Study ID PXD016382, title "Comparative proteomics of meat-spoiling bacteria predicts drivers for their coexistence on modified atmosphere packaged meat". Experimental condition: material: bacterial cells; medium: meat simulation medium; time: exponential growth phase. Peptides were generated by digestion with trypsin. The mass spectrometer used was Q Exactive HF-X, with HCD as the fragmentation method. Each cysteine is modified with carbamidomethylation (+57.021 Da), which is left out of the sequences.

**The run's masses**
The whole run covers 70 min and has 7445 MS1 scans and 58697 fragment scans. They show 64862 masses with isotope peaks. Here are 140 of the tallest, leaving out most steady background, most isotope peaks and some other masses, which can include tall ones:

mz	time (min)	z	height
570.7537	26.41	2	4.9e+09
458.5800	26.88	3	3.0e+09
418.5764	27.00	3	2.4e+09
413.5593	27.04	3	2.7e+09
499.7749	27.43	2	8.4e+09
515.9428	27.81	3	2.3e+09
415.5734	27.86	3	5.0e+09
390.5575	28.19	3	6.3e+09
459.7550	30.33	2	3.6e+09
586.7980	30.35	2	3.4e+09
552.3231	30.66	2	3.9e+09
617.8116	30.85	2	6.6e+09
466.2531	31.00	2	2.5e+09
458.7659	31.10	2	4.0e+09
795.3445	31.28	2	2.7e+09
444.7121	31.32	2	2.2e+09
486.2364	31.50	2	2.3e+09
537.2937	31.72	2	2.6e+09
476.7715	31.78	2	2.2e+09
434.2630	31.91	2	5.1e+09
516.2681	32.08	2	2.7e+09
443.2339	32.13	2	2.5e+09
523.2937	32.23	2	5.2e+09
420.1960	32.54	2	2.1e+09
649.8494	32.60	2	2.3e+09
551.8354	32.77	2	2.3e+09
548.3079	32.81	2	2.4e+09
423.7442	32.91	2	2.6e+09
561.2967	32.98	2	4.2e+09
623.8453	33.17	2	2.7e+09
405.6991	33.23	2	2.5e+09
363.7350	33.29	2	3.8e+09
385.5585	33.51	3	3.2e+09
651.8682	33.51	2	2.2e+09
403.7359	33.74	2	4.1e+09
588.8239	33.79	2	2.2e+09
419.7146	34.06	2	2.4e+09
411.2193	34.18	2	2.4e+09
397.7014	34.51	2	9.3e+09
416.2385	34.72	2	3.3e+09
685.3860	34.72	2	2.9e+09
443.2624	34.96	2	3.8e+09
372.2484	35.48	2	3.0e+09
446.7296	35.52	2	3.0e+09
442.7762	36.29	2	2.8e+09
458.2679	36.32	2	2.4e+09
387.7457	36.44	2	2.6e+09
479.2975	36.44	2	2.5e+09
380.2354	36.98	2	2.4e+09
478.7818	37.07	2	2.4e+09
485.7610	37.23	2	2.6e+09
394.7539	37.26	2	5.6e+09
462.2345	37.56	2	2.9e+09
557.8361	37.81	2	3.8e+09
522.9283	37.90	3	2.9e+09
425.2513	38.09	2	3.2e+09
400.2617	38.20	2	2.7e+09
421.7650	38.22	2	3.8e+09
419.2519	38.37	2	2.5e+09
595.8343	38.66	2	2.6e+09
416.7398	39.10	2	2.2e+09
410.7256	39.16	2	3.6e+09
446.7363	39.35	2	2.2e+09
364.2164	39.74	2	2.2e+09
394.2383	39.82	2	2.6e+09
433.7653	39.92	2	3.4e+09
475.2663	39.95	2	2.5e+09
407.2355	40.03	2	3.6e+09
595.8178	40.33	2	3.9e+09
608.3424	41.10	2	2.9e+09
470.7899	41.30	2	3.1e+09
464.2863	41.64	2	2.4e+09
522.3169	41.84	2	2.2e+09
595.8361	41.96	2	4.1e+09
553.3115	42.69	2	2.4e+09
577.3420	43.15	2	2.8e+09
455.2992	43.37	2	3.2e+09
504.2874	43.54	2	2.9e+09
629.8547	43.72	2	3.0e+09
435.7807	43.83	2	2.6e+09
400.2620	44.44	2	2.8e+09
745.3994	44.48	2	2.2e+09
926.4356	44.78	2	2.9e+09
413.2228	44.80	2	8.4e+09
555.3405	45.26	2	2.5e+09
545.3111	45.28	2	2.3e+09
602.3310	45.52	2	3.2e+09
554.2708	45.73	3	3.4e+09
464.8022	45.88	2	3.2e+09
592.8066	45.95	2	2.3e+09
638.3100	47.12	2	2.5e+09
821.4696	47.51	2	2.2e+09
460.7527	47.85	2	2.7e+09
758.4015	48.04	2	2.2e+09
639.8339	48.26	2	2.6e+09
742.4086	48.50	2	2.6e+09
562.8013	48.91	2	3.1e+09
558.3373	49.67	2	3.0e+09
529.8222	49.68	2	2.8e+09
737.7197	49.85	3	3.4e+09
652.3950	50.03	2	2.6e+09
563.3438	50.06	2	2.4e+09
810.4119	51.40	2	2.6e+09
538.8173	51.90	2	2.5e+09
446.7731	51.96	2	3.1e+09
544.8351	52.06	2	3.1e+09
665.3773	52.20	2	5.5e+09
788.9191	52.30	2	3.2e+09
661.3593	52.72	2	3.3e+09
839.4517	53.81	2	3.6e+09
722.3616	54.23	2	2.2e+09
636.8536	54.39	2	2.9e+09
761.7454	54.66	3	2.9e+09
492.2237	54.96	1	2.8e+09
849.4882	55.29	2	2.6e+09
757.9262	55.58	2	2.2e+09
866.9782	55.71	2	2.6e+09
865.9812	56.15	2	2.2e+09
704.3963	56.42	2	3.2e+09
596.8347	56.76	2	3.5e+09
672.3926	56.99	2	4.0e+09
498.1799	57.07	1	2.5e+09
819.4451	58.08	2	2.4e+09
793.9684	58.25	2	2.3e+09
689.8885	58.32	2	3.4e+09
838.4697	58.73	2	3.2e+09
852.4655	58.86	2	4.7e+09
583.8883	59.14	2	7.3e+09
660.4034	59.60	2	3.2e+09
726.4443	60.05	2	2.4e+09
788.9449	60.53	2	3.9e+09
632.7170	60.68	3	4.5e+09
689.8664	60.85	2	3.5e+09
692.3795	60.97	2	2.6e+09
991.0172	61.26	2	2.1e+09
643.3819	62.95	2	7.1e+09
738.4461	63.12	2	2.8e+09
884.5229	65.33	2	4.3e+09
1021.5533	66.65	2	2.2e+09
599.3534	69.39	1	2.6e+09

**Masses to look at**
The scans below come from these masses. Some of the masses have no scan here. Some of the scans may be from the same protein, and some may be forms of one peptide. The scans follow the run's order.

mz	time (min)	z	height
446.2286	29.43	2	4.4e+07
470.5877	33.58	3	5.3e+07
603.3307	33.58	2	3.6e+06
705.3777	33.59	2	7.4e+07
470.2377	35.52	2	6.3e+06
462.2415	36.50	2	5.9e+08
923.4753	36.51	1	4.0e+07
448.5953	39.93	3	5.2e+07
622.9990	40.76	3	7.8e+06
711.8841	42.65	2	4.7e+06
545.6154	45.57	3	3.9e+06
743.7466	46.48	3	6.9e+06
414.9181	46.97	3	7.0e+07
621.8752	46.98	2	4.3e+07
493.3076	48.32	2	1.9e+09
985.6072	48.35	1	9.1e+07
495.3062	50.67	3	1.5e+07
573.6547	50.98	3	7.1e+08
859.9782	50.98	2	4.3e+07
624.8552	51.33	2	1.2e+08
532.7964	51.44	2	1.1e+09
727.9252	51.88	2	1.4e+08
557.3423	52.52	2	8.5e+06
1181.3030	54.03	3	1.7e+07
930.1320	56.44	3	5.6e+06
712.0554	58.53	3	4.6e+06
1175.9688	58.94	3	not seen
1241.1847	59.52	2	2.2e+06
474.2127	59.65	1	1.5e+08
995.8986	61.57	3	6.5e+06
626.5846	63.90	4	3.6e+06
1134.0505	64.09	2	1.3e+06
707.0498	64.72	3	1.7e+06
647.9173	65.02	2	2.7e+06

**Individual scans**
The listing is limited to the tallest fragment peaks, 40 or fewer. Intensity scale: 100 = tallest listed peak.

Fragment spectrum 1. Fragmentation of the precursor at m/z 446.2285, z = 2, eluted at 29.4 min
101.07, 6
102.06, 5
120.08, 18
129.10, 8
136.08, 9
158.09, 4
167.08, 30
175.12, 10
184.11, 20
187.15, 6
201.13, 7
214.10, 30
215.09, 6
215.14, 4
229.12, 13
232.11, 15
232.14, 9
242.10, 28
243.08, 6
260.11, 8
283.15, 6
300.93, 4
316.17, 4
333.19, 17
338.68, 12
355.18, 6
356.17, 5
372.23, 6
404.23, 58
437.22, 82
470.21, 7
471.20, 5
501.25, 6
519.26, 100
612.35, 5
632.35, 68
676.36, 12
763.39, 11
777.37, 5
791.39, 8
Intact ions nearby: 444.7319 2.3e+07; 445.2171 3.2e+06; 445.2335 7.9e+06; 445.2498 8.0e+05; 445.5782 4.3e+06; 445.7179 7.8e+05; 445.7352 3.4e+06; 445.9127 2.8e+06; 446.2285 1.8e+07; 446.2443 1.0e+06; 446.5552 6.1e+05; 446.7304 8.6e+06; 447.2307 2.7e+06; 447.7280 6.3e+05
Plausible peptides:
#1 QMIDATGR (99%)
Annotation: y5 519.26, parent-H2O^2 437.22, y6 632.35, y4 404.23, b2-H2O 242.10, y3 333.19, a2 232.11, ID internal 229.12, y7 763.39, y1 175.12, y2 232.14, b2 260.11, b4-H2O 470.21, ID-CO internal 201.13, a1 101.07, y5-H2O 501.25, b3-H2O 355.18, b2-NH3 243.08, b4-NH3 471.20, b3-NH3 356.17, y3-NH3 316.17, y1-NH3 158.09

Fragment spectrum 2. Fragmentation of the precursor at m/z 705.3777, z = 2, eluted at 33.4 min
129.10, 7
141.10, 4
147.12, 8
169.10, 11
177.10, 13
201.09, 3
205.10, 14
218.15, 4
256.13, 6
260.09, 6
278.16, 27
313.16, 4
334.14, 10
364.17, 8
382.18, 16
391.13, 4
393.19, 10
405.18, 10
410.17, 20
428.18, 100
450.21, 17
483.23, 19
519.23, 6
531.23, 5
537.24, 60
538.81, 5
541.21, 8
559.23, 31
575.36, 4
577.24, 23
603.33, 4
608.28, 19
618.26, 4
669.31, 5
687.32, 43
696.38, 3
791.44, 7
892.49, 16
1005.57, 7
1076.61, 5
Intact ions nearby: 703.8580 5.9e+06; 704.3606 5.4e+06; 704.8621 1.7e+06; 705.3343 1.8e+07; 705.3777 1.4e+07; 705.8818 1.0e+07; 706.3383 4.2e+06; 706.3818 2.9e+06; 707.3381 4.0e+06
Plausible peptides:
#1 GFEALTTDKTQAK (99%)
Annotation: y8 892.49, b2 205.10, a2 177.10, b4 405.18, b3 334.14, y1 147.12, y7 791.44, y9 1005.57, y1-H2O 129.10, y10 1076.61, y10^2 538.81, y11^2 603.33, y5 575.36, y2 218.15, parent-H2O^2 696.38

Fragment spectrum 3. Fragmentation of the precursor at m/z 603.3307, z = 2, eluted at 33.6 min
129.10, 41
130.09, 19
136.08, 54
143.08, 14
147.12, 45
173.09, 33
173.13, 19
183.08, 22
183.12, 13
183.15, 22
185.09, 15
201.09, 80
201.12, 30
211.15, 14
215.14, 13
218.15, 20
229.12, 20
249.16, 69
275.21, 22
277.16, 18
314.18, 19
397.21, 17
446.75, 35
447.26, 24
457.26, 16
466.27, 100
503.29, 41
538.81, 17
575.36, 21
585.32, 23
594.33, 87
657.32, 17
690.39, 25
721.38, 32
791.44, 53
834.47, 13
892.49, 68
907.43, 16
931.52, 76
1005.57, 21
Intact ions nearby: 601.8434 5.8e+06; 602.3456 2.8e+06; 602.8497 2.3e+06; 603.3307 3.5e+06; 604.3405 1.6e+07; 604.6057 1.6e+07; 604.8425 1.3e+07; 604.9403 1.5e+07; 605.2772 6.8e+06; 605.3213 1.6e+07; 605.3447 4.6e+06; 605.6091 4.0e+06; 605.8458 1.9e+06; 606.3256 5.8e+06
Against scan 2, the neutral mass is about 204.09 Da lighter. The two peak together, so the shorter may have broken off the longer in the ion source. The peaks in common include that scan's y1, y2, y5, y7, y8, y9 and y10^2. Moved by the same mass: that scan's b4 to 201.09 (b2 here).
Plausible peptides:
#1 EALTTDKTQAK (99%)
Annotation: parent-H2O^2 594.33, b2 201.09, y8 892.49, y7 791.44, y1 147.12, y9^2 503.29, y1-H2O 129.10, y8^2 446.75, a2 173.09, y2-NH3 201.12, y6 690.39, y4 447.26, b2-H2O 183.08, y9 1005.57, y5 575.36, y2 218.15, y1-NH3 130.09, b3 314.18, y10^2 538.81, b4-H2O 397.21, LT internal 215.14

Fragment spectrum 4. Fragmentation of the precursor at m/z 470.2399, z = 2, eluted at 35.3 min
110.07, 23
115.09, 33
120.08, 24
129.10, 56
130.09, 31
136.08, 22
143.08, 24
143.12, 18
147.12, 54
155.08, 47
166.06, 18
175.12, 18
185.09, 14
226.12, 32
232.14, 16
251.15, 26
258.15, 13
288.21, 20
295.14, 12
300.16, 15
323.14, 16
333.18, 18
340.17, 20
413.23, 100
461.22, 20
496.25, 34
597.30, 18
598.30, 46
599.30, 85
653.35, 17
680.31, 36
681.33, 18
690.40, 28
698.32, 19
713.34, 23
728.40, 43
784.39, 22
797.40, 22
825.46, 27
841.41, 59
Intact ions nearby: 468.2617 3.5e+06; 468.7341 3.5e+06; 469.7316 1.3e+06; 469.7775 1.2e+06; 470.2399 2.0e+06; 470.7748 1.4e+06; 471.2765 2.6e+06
Plausible peptides:
#1 AAVW[+15.9949]YGEK (90%)
Annotation: y1-H2O 129.10, y1 147.12, y5-H2O 680.31, y4 496.25, a2 115.09, y1-NH3 130.09, b2 143.08, y6 797.40, immonium Y 136.08, y5 698.32, y3 333.18, y2-H2O 258.15

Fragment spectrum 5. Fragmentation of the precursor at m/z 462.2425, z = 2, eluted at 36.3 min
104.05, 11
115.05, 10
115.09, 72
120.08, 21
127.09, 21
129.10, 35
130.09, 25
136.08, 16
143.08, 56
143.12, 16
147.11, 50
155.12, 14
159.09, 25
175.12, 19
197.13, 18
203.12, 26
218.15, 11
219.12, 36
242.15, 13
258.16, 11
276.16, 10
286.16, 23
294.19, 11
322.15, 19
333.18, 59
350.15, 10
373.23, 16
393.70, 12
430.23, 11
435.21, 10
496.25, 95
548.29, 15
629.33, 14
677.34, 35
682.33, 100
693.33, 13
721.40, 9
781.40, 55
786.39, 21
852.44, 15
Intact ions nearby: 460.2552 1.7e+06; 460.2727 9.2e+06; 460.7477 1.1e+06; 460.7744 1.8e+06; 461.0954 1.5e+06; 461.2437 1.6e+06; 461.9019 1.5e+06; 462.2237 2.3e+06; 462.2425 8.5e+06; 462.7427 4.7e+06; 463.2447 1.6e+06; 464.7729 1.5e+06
Against scan 4, this peptide measures about 15.99 Da lighter. Shared peaks include that scan's b2, y1, y3 and y4. Moved by the same mass: scan 4's y5 to 682.33, y6 to 781.40.
Plausible peptides:
#1 AAVWYGEK (99%)
Annotation: y5 682.33, y4 496.25, a2 115.09, y3 333.18, b2 143.08, y6 781.40, y1 147.11, y1-H2O 129.10, immonium W 159.09, y1-NH3 130.09, VW internal 286.16, immonium Y 136.08, y7 852.44, b3 242.15, VW-CO internal 258.16, y2 276.16

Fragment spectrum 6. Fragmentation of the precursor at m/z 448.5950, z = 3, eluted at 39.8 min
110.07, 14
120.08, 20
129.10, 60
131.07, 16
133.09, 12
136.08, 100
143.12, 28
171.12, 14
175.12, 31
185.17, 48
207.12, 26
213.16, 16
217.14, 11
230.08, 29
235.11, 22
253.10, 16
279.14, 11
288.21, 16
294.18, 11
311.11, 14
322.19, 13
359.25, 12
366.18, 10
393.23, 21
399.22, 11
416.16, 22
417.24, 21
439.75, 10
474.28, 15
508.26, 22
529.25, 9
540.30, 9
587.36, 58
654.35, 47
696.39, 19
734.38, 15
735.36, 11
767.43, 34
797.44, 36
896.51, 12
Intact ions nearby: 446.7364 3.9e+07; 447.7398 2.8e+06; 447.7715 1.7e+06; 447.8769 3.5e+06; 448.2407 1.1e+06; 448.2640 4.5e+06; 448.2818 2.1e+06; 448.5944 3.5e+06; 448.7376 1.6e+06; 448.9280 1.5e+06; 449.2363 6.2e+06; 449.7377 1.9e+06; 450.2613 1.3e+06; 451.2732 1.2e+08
Plausible peptides:
#1 LVAYVTGVEHVR via the M+1 peak (90%)
Annotation: immonium Y 136.08, a2 185.17, y7 797.44, y1 175.12, y6 696.39, b2 213.16, immonium H 110.07, y8 896.51, y7^2 399.22, VEH internal 366.18, y8-H2O^2 439.75, y4 540.30

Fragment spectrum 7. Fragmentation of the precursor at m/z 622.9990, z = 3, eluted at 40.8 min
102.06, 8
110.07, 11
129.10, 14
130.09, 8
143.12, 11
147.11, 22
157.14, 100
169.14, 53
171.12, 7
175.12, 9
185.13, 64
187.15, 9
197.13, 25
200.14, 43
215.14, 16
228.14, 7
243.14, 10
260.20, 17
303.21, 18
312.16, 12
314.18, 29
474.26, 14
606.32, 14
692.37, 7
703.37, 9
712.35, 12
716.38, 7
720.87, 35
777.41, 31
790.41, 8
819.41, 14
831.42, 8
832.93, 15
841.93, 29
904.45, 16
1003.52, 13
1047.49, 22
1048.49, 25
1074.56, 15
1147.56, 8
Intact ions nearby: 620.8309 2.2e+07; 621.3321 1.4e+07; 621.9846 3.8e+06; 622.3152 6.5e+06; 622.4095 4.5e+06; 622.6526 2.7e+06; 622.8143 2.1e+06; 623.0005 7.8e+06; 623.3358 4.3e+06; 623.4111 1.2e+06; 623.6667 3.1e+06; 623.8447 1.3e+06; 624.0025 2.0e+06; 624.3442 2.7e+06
Plausible peptides:
#1 ALELGATHAVNSGEVDGVK (99%)
Annotation: a2 157.14, b2 185.13, y15^2 720.87, y16^2 777.41, b3 314.18, y17^2 841.93, y1 147.11, y3 303.21, LE-CO internal 215.14, y9 904.45, y17-H2O^2 832.93, y11 1074.56, y12^2 606.32, y1-H2O 129.10, y10 1003.52, immonium H 110.07, LG-CO internal 143.12, LE internal 243.14, y7 703.37, y1-NH3 130.09, immonium E 102.06, y8 790.41, LG internal 171.12

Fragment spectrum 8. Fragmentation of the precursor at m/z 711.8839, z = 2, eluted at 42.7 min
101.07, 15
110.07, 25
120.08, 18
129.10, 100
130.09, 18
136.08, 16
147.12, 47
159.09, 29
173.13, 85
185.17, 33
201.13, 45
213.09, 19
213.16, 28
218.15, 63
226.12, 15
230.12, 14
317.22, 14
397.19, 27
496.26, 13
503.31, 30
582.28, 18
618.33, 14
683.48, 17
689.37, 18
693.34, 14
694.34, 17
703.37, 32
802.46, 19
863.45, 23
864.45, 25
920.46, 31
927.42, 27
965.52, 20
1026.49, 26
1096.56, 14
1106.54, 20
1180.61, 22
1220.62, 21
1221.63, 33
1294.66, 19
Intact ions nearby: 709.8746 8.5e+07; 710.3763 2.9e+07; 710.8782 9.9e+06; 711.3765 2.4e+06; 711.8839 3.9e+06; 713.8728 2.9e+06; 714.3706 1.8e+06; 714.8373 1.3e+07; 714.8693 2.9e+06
Plausible peptides:
#1 KNSQYLADWVAK (99%)
Annotation: y1-H2O 129.10, y2 218.15, y1 147.12, y2-NH3 201.13, parent-NH3^2 703.37, b8 920.46, y4 503.31, immonium W 159.09, y10 1180.61, y8 965.52, b9 1106.54, y11 1294.66, y7 802.46, y1-NH3 130.09, y6 689.37, immonium Y 136.08, b2-NH3 226.12, immonium Q 101.07, y3 317.22

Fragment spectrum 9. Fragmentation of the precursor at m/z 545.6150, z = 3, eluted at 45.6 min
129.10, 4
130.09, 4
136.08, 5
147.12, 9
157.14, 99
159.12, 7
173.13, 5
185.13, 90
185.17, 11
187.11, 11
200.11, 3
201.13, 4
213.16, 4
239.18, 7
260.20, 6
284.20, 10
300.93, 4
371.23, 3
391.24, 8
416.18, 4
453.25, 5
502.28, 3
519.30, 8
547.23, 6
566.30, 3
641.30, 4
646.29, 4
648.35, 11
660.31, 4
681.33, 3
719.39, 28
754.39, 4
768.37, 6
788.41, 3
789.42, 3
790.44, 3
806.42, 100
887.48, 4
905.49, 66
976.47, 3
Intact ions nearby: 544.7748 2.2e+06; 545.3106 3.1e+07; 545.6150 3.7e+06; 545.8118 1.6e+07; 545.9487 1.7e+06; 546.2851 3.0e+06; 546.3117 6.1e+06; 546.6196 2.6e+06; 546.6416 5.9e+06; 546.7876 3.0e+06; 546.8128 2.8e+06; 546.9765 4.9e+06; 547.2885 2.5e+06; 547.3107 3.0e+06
Plausible peptides:
#1 KYDAYILSDEVYR (90%)
Annotation: y6 768.37, immonium Y 136.08, b5 641.30, b6 754.39, y4 566.30, y5 681.33
Likely also present: ALVSAEQMLK (2+), giving y1 147.12, b2 185.13, y2 260.20, b3 284.20, b4 371.23, y3 391.24, y4 519.30, y5 648.35, y6 719.39, y7 806.42, y8 905.49

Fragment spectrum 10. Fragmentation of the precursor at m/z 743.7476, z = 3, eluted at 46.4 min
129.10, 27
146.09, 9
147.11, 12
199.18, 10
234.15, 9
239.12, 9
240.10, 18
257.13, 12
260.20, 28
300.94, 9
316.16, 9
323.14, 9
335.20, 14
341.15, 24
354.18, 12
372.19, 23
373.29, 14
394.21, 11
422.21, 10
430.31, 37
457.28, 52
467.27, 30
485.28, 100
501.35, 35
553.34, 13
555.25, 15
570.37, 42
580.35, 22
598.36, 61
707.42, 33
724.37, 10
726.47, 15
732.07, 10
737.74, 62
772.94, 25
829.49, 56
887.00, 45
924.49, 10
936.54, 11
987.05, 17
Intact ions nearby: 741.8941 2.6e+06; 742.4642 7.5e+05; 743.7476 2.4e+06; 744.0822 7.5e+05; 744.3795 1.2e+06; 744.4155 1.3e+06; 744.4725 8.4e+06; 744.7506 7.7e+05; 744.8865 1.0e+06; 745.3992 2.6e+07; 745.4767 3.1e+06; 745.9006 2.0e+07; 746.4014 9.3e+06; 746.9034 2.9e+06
Plausible peptides:
#1 QQTVDLMGTGQLKPQGIVTSK (90%)
Annotation: parent-H2O^3 737.74, y8 829.49, y17^2 887.00, y14^2 707.42, y1-H2O 129.10, y15^2 772.94, b3-NH3 341.15, b2-NH3 240.10, y19^2 987.05, b5-NH3 555.25, y3 335.20, y1 147.11, b2 257.13, y18^2 936.54, TVD internal 316.16, y2 234.15, b2-H2O 239.12

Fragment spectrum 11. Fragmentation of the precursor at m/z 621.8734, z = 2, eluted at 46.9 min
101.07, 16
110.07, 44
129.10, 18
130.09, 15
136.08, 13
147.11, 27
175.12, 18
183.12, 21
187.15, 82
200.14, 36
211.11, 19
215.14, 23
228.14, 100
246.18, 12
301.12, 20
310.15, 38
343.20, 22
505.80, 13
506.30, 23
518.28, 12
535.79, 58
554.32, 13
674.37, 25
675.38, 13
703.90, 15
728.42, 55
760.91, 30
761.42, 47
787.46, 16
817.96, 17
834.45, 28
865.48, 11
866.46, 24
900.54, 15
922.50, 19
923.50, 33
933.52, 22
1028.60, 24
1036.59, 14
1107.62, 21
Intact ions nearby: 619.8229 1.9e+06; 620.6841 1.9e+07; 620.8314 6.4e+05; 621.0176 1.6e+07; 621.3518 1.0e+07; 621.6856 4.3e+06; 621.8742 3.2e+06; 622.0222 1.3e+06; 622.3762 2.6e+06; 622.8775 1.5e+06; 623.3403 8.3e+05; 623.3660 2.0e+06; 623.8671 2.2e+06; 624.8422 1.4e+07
Plausible peptides:
#1 TIQLIHSFGVK (99%)
Annotation: a2 187.15, immonium H 110.07, y1 147.11, y6 674.37, y9 1028.60, b2 215.14, y9-NH3^2 506.30, b3 343.20, y1-H2O 129.10, y7 787.46, immonium Q 101.07, y8 900.54, y1-NH3 130.09, y9-H2O^2 505.80, y2 246.18

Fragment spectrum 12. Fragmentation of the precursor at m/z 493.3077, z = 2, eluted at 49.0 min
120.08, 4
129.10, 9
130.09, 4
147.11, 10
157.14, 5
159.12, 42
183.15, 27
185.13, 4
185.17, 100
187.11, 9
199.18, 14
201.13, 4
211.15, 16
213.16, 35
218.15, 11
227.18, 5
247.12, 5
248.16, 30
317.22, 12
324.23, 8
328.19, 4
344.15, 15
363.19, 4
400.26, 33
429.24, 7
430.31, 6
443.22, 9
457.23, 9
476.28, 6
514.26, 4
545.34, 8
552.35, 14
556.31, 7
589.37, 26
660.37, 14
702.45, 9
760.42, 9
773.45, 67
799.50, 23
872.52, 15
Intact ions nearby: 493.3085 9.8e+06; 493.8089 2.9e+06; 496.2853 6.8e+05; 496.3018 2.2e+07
Plausible peptides:
#1 IVLDDIVAK (99%)
Annotation: a2 185.17, y7 773.45, b2 213.16, LDD internal 344.15, y8 872.52, y6 660.37, y3 317.22, y2 218.15, y1 147.11, LDDI internal 457.23, VLDD internal 443.22, y1-H2O 129.10, y5 545.34, b5 556.31, y4 430.31, y1-NH3 130.09, VLD internal 328.19, y2-NH3 201.13

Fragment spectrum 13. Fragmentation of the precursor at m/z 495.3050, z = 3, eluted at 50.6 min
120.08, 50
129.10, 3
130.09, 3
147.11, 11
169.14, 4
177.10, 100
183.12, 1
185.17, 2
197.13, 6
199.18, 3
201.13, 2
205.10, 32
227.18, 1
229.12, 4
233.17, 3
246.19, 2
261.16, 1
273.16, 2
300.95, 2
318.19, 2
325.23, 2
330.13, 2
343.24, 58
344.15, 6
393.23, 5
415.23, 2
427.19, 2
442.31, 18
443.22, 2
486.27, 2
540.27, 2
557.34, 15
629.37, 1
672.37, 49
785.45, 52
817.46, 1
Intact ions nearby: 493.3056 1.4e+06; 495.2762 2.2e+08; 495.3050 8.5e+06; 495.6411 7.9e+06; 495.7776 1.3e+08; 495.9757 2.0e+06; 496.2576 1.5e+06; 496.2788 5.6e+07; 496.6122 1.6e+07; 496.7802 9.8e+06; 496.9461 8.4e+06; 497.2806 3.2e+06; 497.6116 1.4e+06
Plausible peptides:
#1 IIVLDLSANRLEK (45%)
Annotation: y1 147.11, y1-NH3 130.09, a2 199.18, y7 817.46, y11^2 629.37, b2 227.18

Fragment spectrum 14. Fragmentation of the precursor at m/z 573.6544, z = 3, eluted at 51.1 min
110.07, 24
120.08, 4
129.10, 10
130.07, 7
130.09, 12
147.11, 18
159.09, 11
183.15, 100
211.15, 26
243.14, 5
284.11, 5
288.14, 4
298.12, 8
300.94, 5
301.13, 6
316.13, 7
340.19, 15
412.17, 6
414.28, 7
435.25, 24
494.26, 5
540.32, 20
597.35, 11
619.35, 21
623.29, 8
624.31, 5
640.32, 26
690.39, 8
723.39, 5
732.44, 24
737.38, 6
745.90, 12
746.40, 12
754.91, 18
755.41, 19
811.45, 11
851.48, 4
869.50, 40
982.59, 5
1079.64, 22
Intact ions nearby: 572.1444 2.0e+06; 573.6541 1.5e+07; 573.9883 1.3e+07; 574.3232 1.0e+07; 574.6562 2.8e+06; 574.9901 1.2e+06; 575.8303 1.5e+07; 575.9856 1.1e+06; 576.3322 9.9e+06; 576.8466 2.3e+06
Plausible peptides:
#1 PIEWNPIHLTNTGVK (99%)
Annotation: a2 183.15, y8 869.50, b2 211.15, b5 640.32, y7 732.44, y8^2 435.25, immonium H 110.07, y10 1079.64, y6 619.35, y10^2 540.32, y13^2+i 755.41, y13^2 754.91, y1 147.11, b3 340.19, y13-H2O^2+i 746.40, y13-H2O^2 745.90, y1-NH3 130.09, immonium W 159.09, y11^2 597.35, y14^2 811.45, y1-H2O 129.10, b5-NH3 623.29, EW-H2O internal 298.12, y12^2 690.39, EW internal 316.13, WN internal 301.13, b6 737.38, IE internal 243.14, y9 982.59, b8^2 494.26, y8-H2O 851.48, EW-CO internal 288.14

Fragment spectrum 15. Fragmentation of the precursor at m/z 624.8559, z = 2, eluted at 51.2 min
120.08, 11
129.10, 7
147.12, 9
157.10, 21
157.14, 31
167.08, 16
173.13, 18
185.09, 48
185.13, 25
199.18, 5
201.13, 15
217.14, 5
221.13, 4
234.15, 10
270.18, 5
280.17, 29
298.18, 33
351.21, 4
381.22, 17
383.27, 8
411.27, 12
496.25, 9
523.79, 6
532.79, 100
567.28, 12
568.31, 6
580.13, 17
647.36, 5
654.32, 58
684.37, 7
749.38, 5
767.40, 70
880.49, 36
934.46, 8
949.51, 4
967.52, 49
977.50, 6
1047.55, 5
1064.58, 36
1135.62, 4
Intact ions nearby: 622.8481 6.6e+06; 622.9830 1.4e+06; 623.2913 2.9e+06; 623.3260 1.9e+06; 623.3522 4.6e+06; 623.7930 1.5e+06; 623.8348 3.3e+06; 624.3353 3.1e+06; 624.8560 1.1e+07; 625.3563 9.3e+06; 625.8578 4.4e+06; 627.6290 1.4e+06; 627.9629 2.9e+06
Plausible peptides:
#1 IAPSILSADFSK (99%)
Annotation: y10^2 532.79, y7 767.40, y6 654.32, y9 967.52, PS internal 185.09, y8 880.49, y10 1064.58, PSI internal 298.18, a2 157.14, PSI-H2O internal 280.17, b2 185.13, PS-CO internal 157.10, SI-CO internal 173.13, y3 381.22, PS-H2O internal 167.08, SI internal 201.13, y5 567.28, PSIL internal 411.27, immonium F 120.08, y2 234.15, y1 147.12, y4 496.25, y1-H2O 129.10, y10-H2O^2 523.79, y10-NH3 1047.55, y9-H2O 949.51, b4-H2O 351.21, y11 1135.62

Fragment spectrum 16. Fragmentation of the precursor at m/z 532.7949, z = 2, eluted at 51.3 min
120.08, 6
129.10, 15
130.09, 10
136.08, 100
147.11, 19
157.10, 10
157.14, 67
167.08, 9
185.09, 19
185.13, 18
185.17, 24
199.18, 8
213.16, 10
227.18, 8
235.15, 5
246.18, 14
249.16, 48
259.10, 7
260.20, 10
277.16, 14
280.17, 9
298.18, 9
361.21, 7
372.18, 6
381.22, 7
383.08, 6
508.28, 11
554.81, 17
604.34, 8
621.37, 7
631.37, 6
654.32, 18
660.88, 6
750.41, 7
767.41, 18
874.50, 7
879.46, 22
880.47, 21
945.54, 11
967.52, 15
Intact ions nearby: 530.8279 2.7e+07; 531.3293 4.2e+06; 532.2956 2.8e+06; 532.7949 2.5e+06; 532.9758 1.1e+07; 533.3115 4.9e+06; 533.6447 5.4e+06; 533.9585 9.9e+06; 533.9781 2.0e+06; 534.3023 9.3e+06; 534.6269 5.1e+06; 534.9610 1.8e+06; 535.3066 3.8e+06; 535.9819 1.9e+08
Compared with scan 15, the neutral mass is about 184.12 Da lighter. The peaks in common include scan 15's y1, y3, y6, y7 and y9.
Plausible peptides:
#1 PSILSADFSK (98%)
Annotation: b2 185.09, y1 147.11, y7 767.41, y6 654.32, y1-H2O 129.10, y9 967.52, a2 157.10, y1-NH3 130.09, b3 298.18, b3-H2O 280.17, b2-H2O 167.08, y3 381.22, immonium F 120.08

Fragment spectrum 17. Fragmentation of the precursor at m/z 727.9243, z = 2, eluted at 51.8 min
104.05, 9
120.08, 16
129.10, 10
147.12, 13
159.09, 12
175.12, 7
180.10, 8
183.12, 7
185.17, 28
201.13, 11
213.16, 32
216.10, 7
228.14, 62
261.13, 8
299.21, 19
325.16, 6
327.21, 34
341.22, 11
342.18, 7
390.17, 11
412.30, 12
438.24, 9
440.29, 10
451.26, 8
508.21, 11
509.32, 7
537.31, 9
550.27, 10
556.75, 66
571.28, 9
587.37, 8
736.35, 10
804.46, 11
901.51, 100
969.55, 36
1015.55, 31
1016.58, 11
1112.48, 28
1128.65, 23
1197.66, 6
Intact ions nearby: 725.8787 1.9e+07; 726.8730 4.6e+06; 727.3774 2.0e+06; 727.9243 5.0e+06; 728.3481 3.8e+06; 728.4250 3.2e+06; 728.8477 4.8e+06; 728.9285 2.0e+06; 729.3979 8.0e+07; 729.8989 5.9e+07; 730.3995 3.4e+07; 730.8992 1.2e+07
Plausible peptides:
#1 AGVVLNPGTSLDALK (90%)
Annotation: y9 901.51, b3 228.14, b4 327.21, VL internal 213.16, y10 1015.55, VL-CO internal 185.17, y11 1128.65, a4 299.21, y1 147.12, a5 412.30, SL internal 201.13, y8 804.46, b5 440.29, y1-H2O 129.10, b6-NH3 537.31, PGTSLD internal 571.28, y9^2 451.26, SL-H2O internal 183.12

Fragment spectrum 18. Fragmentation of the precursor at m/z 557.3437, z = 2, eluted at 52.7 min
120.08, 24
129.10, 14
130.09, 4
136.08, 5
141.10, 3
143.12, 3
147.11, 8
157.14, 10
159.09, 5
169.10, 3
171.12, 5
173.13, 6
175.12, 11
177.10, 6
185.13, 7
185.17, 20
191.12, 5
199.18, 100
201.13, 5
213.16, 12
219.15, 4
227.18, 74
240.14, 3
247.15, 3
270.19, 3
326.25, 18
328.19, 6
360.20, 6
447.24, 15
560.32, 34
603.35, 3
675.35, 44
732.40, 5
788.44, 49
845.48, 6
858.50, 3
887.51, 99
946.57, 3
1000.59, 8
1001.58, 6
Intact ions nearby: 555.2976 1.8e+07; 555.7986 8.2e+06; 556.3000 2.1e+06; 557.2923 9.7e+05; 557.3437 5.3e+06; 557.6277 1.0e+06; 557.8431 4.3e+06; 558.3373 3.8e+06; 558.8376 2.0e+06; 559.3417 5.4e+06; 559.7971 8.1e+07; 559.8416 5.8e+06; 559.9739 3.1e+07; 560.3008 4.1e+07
Plausible peptides:
#1 IIVLDLSANR (99%)
Annotation: a2 199.18, y8 887.51, b2 227.18, y7 788.44, y6 675.35, y5 560.32, IV-CO internal 185.17, b3 326.25, y4 447.24, IV internal 213.16, y1 175.12, y9 1000.59, VLD internal 328.19, y3 360.20, LS-CO internal 173.13, LS internal 201.13

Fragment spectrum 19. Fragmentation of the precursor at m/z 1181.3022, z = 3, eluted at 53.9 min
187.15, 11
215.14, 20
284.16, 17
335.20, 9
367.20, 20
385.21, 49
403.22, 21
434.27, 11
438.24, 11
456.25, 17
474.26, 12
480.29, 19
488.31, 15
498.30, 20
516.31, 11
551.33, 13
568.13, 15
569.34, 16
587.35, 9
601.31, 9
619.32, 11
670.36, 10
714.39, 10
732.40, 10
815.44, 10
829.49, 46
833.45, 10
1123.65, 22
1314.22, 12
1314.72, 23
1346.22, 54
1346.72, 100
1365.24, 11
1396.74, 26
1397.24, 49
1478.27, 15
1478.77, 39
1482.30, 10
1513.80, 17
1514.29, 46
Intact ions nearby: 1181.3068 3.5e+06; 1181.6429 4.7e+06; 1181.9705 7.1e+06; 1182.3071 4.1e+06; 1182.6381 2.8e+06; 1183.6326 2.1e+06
Plausible peptides:
#1 LTSTIAYTPTTFQQTVDLM[+15.9949]GTGQLKPQGIVTSK (90%)
Annotation: y25^2+i 1346.72, y25^2 1346.22, y26^2+i 1397.24, b4-H2O 385.21, y28^2+i 1514.29, y8 829.49, y27^2+i 1478.77, y26^2 1396.74, y25-CH4SO^2+i 1314.72, b4 403.22, b5-H2O 498.30, b2 215.14, b3-H2O 284.16, y28^2 1513.80, b6-H2O 569.34, y27^2 1478.27, a5 488.31, y25-CH4SO^2 1314.22, a2 187.15, b5 516.31, y4 434.27, b7-H2O 732.40, b8-H2O 833.45, b6 587.35, y3 335.20

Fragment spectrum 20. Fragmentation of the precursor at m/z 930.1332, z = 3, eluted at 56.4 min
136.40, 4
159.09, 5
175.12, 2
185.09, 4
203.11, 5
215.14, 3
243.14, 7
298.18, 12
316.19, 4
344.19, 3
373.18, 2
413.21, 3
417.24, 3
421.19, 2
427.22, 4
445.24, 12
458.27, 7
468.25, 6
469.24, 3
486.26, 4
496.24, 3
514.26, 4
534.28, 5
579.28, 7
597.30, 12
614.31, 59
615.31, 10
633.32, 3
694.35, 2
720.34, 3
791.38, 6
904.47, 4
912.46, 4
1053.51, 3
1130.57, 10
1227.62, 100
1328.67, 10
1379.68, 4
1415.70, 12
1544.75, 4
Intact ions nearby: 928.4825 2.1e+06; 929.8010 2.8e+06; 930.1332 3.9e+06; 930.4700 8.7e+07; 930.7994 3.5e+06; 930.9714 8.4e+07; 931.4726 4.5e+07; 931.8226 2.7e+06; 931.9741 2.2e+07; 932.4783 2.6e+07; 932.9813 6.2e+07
Plausible peptides:
#1 VAWAGICGSDLHEYQEGPVFIPVDK via the M+1 peak (40%)
#2 EAYGIVLAPQYSGFSTQSYHSRAQK (15%)
The fragments do not clearly separate these candidates.
Annotation (best match): y4 458.27, immonium W 159.09, y3-NH3 344.19

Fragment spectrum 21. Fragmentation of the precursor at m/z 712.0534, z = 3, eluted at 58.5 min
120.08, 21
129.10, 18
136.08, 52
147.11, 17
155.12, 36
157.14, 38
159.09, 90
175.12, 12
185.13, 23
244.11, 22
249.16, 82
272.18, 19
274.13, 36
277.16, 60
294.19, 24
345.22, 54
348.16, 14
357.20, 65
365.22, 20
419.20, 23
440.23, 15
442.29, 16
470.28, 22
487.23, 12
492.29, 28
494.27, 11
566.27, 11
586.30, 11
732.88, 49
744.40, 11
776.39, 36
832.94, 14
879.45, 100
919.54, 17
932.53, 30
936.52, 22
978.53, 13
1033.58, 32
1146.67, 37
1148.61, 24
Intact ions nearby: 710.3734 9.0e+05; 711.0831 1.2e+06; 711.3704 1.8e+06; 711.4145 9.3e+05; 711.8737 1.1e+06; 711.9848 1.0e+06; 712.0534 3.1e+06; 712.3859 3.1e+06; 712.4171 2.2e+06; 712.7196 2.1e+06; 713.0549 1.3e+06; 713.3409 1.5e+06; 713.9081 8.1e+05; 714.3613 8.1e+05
Plausible peptides:
#1 IGWIISPIEM[+15.9949]VPELNNHR (90%)
Annotation: y7 879.45, immonium W 159.09, b3 357.20, y12^2 732.88, y13^2 776.39, b4 470.28, a4 442.29, y7^2 440.23, y14^2 832.94, y8 978.53, y1 175.12, PIEM[+15.9949] internal 487.23, PIEM[+15.9949]V internal 586.30
Likely also present: YLLNSNLLFPTK (2+), giving y1 147.11, b2 277.16, y3 345.22, y4 492.29, y8 919.54, y9 1033.58, y10 1146.67

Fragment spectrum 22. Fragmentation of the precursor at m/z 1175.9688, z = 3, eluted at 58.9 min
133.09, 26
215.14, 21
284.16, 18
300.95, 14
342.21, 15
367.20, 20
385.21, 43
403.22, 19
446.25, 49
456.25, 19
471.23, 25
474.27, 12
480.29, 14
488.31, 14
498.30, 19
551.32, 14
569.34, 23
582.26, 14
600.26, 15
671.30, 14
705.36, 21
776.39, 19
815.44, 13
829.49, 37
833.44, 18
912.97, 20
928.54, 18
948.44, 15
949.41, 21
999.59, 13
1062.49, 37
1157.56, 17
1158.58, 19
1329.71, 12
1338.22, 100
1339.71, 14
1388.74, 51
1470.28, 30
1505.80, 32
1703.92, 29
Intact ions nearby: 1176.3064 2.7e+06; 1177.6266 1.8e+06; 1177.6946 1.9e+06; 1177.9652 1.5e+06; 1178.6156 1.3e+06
Compared with scan 19, this peptide measures about 16.00 Da lighter. Shared peaks include scan 19's b2, b4 and y8. Shifted by that mass, divided by the ion's charge: that scan's y25^2 to 1338.22, y26^2 to 1388.74, y27^2 to 1470.28, y28^2 to 1505.80.
Plausible peptides:
#1 LTSTIAYTPTTFQQTVDLMGTGQLKPQGIVTSK (60%)
Annotation: y25^2 1338.22, y26^2 1388.74, b4-H2O 385.21, y8 829.49, y28^2 1505.80, y27^2 1470.28, b6-H2O 569.34, b2 215.14, b5-H2O 498.30, b4 403.22, b3-H2O 284.16, b8-H2O 833.44, y25-NH3^2 1329.71

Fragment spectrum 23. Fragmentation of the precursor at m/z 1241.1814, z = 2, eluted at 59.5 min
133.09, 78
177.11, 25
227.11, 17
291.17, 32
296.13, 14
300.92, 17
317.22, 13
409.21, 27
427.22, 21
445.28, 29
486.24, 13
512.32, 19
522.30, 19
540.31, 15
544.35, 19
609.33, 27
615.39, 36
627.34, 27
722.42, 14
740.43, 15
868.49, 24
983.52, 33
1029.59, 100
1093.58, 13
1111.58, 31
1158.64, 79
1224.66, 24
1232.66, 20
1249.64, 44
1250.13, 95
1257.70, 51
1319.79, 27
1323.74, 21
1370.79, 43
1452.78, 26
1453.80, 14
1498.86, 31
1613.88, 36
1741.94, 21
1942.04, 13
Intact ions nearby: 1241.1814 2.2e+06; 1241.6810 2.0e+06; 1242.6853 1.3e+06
Plausible peptides:
#1 LPESLSLQDGALVEPM[+15.9949]AVAVQAVK (99%)
Annotation: y10 1029.59, y11 1158.64, y12 1257.70, y13 1370.79, y6 615.39, y16 1613.88, b9 983.52, y15 1498.86, b11 1111.58, y4 445.28, b6-H2O 609.33, b6 627.34, b4-H2O 409.21, b14 1452.78, b8 868.49, b12 1224.66, b4 427.22, y17 1741.94, b13 1323.74, parent-NH3^2 1232.66, b5-H2O 522.30, y5 544.35, a5 512.32, PE internal 227.11, b5 540.31, b7 740.43, b7-H2O 722.42, PM[+15.9949]AVA internal 486.24, y3 317.22, b11-H2O 1093.58, y19 1942.04

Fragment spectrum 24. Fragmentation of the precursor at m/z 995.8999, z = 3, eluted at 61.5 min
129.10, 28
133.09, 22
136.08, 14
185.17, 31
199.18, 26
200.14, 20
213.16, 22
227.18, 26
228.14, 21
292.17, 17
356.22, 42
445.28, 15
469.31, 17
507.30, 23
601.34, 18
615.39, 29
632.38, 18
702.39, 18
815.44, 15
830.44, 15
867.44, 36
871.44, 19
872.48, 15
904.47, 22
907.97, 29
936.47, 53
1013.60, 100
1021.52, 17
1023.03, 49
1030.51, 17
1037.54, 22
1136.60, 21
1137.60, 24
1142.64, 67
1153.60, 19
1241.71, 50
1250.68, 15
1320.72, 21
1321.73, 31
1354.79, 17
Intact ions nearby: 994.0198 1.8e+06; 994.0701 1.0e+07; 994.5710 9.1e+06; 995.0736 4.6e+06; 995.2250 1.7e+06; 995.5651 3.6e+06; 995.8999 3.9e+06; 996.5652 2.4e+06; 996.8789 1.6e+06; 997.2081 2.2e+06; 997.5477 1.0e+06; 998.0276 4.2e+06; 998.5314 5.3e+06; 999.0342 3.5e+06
Plausible peptides:
#1 QVYKLPESLSLQDGALVEPMAVAVQAVK via the M+2 peak (90%)
Annotation: y10 1013.60, y11 1142.64, y12 1241.71, y6 615.39, y1-H2O 129.10, y10^2 507.30, b2 228.14, a2 200.14, b5 632.38, y13 1354.79, y4 445.28, b15^2 815.44, immonium Y 136.08

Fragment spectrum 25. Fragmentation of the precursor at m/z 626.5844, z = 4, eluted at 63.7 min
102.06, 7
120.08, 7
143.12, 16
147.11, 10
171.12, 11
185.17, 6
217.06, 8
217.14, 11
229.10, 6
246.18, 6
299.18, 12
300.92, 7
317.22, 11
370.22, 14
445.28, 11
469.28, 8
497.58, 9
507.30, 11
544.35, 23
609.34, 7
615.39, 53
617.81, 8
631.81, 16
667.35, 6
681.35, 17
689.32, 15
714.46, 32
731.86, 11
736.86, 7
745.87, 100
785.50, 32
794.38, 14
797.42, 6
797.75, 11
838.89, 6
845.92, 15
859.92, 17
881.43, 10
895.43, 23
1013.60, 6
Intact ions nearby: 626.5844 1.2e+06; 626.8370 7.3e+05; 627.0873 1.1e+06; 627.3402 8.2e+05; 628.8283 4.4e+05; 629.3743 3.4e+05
Plausible peptides:
#1 LPESLSLQDGALVEPMAVAVQAVK, carrying a calcium ion in place of two protons (+37.947 Da) at an undetermined site (40%)
Annotation: y6 615.39, y8 785.50, y7 714.46, y5 544.35, AVQA internal 370.22, AVQ internal 299.18, y3 317.22, y4 445.28, y10^2 507.30, y1 147.11, b6-H2O 609.34, immonium E 102.06, y2 246.18

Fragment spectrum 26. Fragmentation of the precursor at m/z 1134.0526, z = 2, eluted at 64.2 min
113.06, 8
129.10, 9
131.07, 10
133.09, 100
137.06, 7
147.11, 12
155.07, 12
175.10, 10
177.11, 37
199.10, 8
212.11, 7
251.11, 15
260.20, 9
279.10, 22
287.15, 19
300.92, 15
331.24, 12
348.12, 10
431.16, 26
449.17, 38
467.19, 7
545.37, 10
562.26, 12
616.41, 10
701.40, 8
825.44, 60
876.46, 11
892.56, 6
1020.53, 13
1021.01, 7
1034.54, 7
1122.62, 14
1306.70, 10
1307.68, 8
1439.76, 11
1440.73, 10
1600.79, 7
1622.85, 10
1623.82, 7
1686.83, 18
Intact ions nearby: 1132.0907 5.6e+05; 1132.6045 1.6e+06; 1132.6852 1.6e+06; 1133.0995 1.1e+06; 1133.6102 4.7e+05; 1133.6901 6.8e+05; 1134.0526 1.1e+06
Plausible peptides:
#1 DYSTISCGM[+15.9949]IDDYLATLALK via the M+1 peak (99%)
Annotation: b4-H2O 449.17, b2 279.10, y15 1686.83, a2 251.11, y10 1122.62, y3 331.24, y1 147.11, b5-H2O 562.26, y13 1439.76, y5 545.37, b3-H2O 348.12, y6 616.41, y2 260.20, y1-H2O 129.10, b4 467.19, y8 892.56

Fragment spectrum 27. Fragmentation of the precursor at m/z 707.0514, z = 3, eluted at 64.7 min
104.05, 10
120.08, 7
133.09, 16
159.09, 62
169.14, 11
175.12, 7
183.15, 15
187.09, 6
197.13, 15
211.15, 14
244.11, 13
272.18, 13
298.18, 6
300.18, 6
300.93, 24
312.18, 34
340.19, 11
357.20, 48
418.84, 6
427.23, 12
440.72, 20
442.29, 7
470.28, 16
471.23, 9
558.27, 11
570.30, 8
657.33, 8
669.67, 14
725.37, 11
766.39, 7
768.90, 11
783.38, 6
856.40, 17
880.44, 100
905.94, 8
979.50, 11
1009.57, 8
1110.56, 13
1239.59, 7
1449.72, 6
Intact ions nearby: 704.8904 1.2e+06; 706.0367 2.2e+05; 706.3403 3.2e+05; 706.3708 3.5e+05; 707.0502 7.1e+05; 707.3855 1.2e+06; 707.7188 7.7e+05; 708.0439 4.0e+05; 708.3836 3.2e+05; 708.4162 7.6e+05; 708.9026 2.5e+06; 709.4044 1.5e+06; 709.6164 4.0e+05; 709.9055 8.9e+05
Against scan 21, the neutral mass is about 15.01 Da lighter. Shared peaks include scan 21's b3, b4 and y1. Shifted by that mass, divided by the ion's charge: that scan's y12^2 to 725.37, y13^2 to 768.90.
Plausible peptides:
#1 IGWIISPIEMVPELNN[+0.9840]HR (75%)
#2 IGWIISPIEMVPELN[+0.9840]NHR (20%)
Positional isomers that this scan does not fully resolve.
Annotation (best match): y7 880.44, immonium W 159.09, b3 357.20, y2 312.18, y7^2 440.72, b4 470.28, PI-CO internal 183.15, VP internal 197.13, PI internal 211.15, y9 1110.56, WI-CO internal 272.18, GW internal 244.11, SPIE internal 427.23, y8 979.50, VP-CO internal 169.14, PIE internal 340.19, y12^2 725.37, y13^2 768.90, immonium M 104.05, PIEM internal 471.23, PIEMV internal 570.30, b9 1009.57, a4 442.29, y1 175.12, y10 1239.59, y6 783.38, y12 1449.72, WI internal 300.18, ISP internal 298.18

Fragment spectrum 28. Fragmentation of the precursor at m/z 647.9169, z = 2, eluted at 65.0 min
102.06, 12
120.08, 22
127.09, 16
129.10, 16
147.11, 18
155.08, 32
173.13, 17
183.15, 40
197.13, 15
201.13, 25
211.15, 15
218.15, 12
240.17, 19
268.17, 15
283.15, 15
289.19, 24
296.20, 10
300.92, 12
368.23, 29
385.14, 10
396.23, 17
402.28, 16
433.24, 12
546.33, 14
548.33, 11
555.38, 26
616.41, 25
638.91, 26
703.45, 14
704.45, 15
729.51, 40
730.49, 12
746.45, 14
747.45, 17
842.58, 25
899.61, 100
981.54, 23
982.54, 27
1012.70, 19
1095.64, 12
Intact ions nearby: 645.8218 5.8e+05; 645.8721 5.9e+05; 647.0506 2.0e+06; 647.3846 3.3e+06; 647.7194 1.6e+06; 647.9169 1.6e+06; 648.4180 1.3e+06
Plausible peptides:
#1 GAGPIGLLTIIAAK (99%)
Annotation: y9 899.61, PI-CO internal 183.15, GP internal 155.08, a5 368.23, parent-H2O^2 638.91, y11^2 555.38, y6 616.41, y8 842.58, y2-NH3 201.13, y3 289.19, y10 1012.70, y1 147.11, b5 396.23, GP-CO internal 127.09, y1-H2O 129.10, y4 402.28, GPI internal 268.17, PI internal 211.15, b4 283.15, y2 218.15, b7-H2O 548.33

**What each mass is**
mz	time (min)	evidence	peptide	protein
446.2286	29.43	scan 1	QMIDATGR	rpe
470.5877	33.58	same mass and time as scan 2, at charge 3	GFEALTTDKTQAK	bdhA
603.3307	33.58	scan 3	EALTTDKTQAK	bdhA
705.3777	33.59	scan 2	GFEALTTDKTQAK	bdhA
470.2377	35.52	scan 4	AAVW[+15.9949]YGEK	bdhA
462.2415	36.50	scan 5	AAVWYGEK	bdhA
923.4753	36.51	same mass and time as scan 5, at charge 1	AAVWYGEK	bdhA
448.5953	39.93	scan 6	LVAYVTGVEHVR via the M+1 peak	asnC
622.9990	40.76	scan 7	ALELGATHAVNSGEVDGVK	bdhA
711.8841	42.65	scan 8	KNSQYLADWVAK	Aminotransferase (A0A2X0S2I4)
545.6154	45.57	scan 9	KYDAYILSDEVYR	Aminotransferase (A0A2X0S2I4)
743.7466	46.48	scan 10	QQTVDLMGTGQLKPQGIVTSK	bdhA
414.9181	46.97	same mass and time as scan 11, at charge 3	TIQLIHSFGVK	rpe
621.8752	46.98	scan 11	TIQLIHSFGVK	rpe
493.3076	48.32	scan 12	IVLDDIVAK	bdhA
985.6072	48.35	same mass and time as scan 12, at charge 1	IVLDDIVAK	bdhA
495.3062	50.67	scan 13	IIVLDLSANRLEK (only a guess)	bdhA, if the peptide is right
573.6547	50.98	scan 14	PIEWNPIHLTNTGVK	bdhA
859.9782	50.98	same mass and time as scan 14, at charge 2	PIEWNPIHLTNTGVK	bdhA
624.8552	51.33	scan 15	IAPSILSADFSK	rpe
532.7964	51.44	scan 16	PSILSADFSK	rpe
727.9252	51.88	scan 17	AGVVLNPGTSLDALK	rpe
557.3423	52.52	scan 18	IIVLDLSANR	bdhA
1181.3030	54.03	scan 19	LTSTIAYTPTTFQQTVDLM[+15.9949]GTGQLKPQGIVTSK	bdhA
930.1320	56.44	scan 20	VAWAGICGSDLHEYQEGPVFIPVDK via the M+1 peak (only a guess)	bdhA, if the peptide is right
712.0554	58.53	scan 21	IGWIISPIEM[+15.9949]VPELNNHR	Aminotransferase (A0A2X0S2I4)
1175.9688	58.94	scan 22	LTSTIAYTPTTFQQTVDLMGTGQLKPQGIVTSK (uncertain)	bdhA, if the peptide is right
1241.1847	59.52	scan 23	LPESLSLQDGALVEPM[+15.9949]AVAVQAVK	bdhA
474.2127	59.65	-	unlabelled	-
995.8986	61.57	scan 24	QVYKLPESLSLQDGALVEPMAVAVQAVK via the M+2 peak	bdhA
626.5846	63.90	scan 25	LPESLSLQDGALVEPMAVAVQAVK, carrying a calcium ion in place of two protons (+37.947 Da) at an undetermined site (only a guess)	bdhA, if the peptide is right
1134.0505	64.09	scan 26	DYSTISCGM[+15.9949]IDDYLATLALK via the M+1 peak	Aminotransferase (A0A2X0S2I4)
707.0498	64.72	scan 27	IGWIISPIEMVPELNN[+0.9840]HR (site uncertain)	Aminotransferase (A0A2X0S2I4)
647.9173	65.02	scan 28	GAGPIGLLTIIAAK	bdhA

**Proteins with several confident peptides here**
- Scans 1, 11, 15, 16 and 17: 5 peptides of Ribulose-phosphate 3-epimerase (rpe, A0A1D2LDR8). These scans cover residues 4-15, 99-124 and 160-167 of its 217 residues.
- Scans 2, 3, 4, 5, 7, 10, 12, 14, 18, 19, 23, 24 and 28: 12 peptides of Butanediol dehydrogenase (bdhA, A0A1D2L4Z9). These scans cover residues 3-10, 134-161, 175-188, 195-204, 208-226 and 271-340 of its 349 residues. Scans 13, 20, 22 and 25 may belong here too.
- Scans 8, 9, 21, 26 and 27: 4 peptides of Aminotransferase (BTBSAS_250014, A0A2X0S2I4). These scans cover residues 183-195, 232-269 and 284-295 of its 373 residues.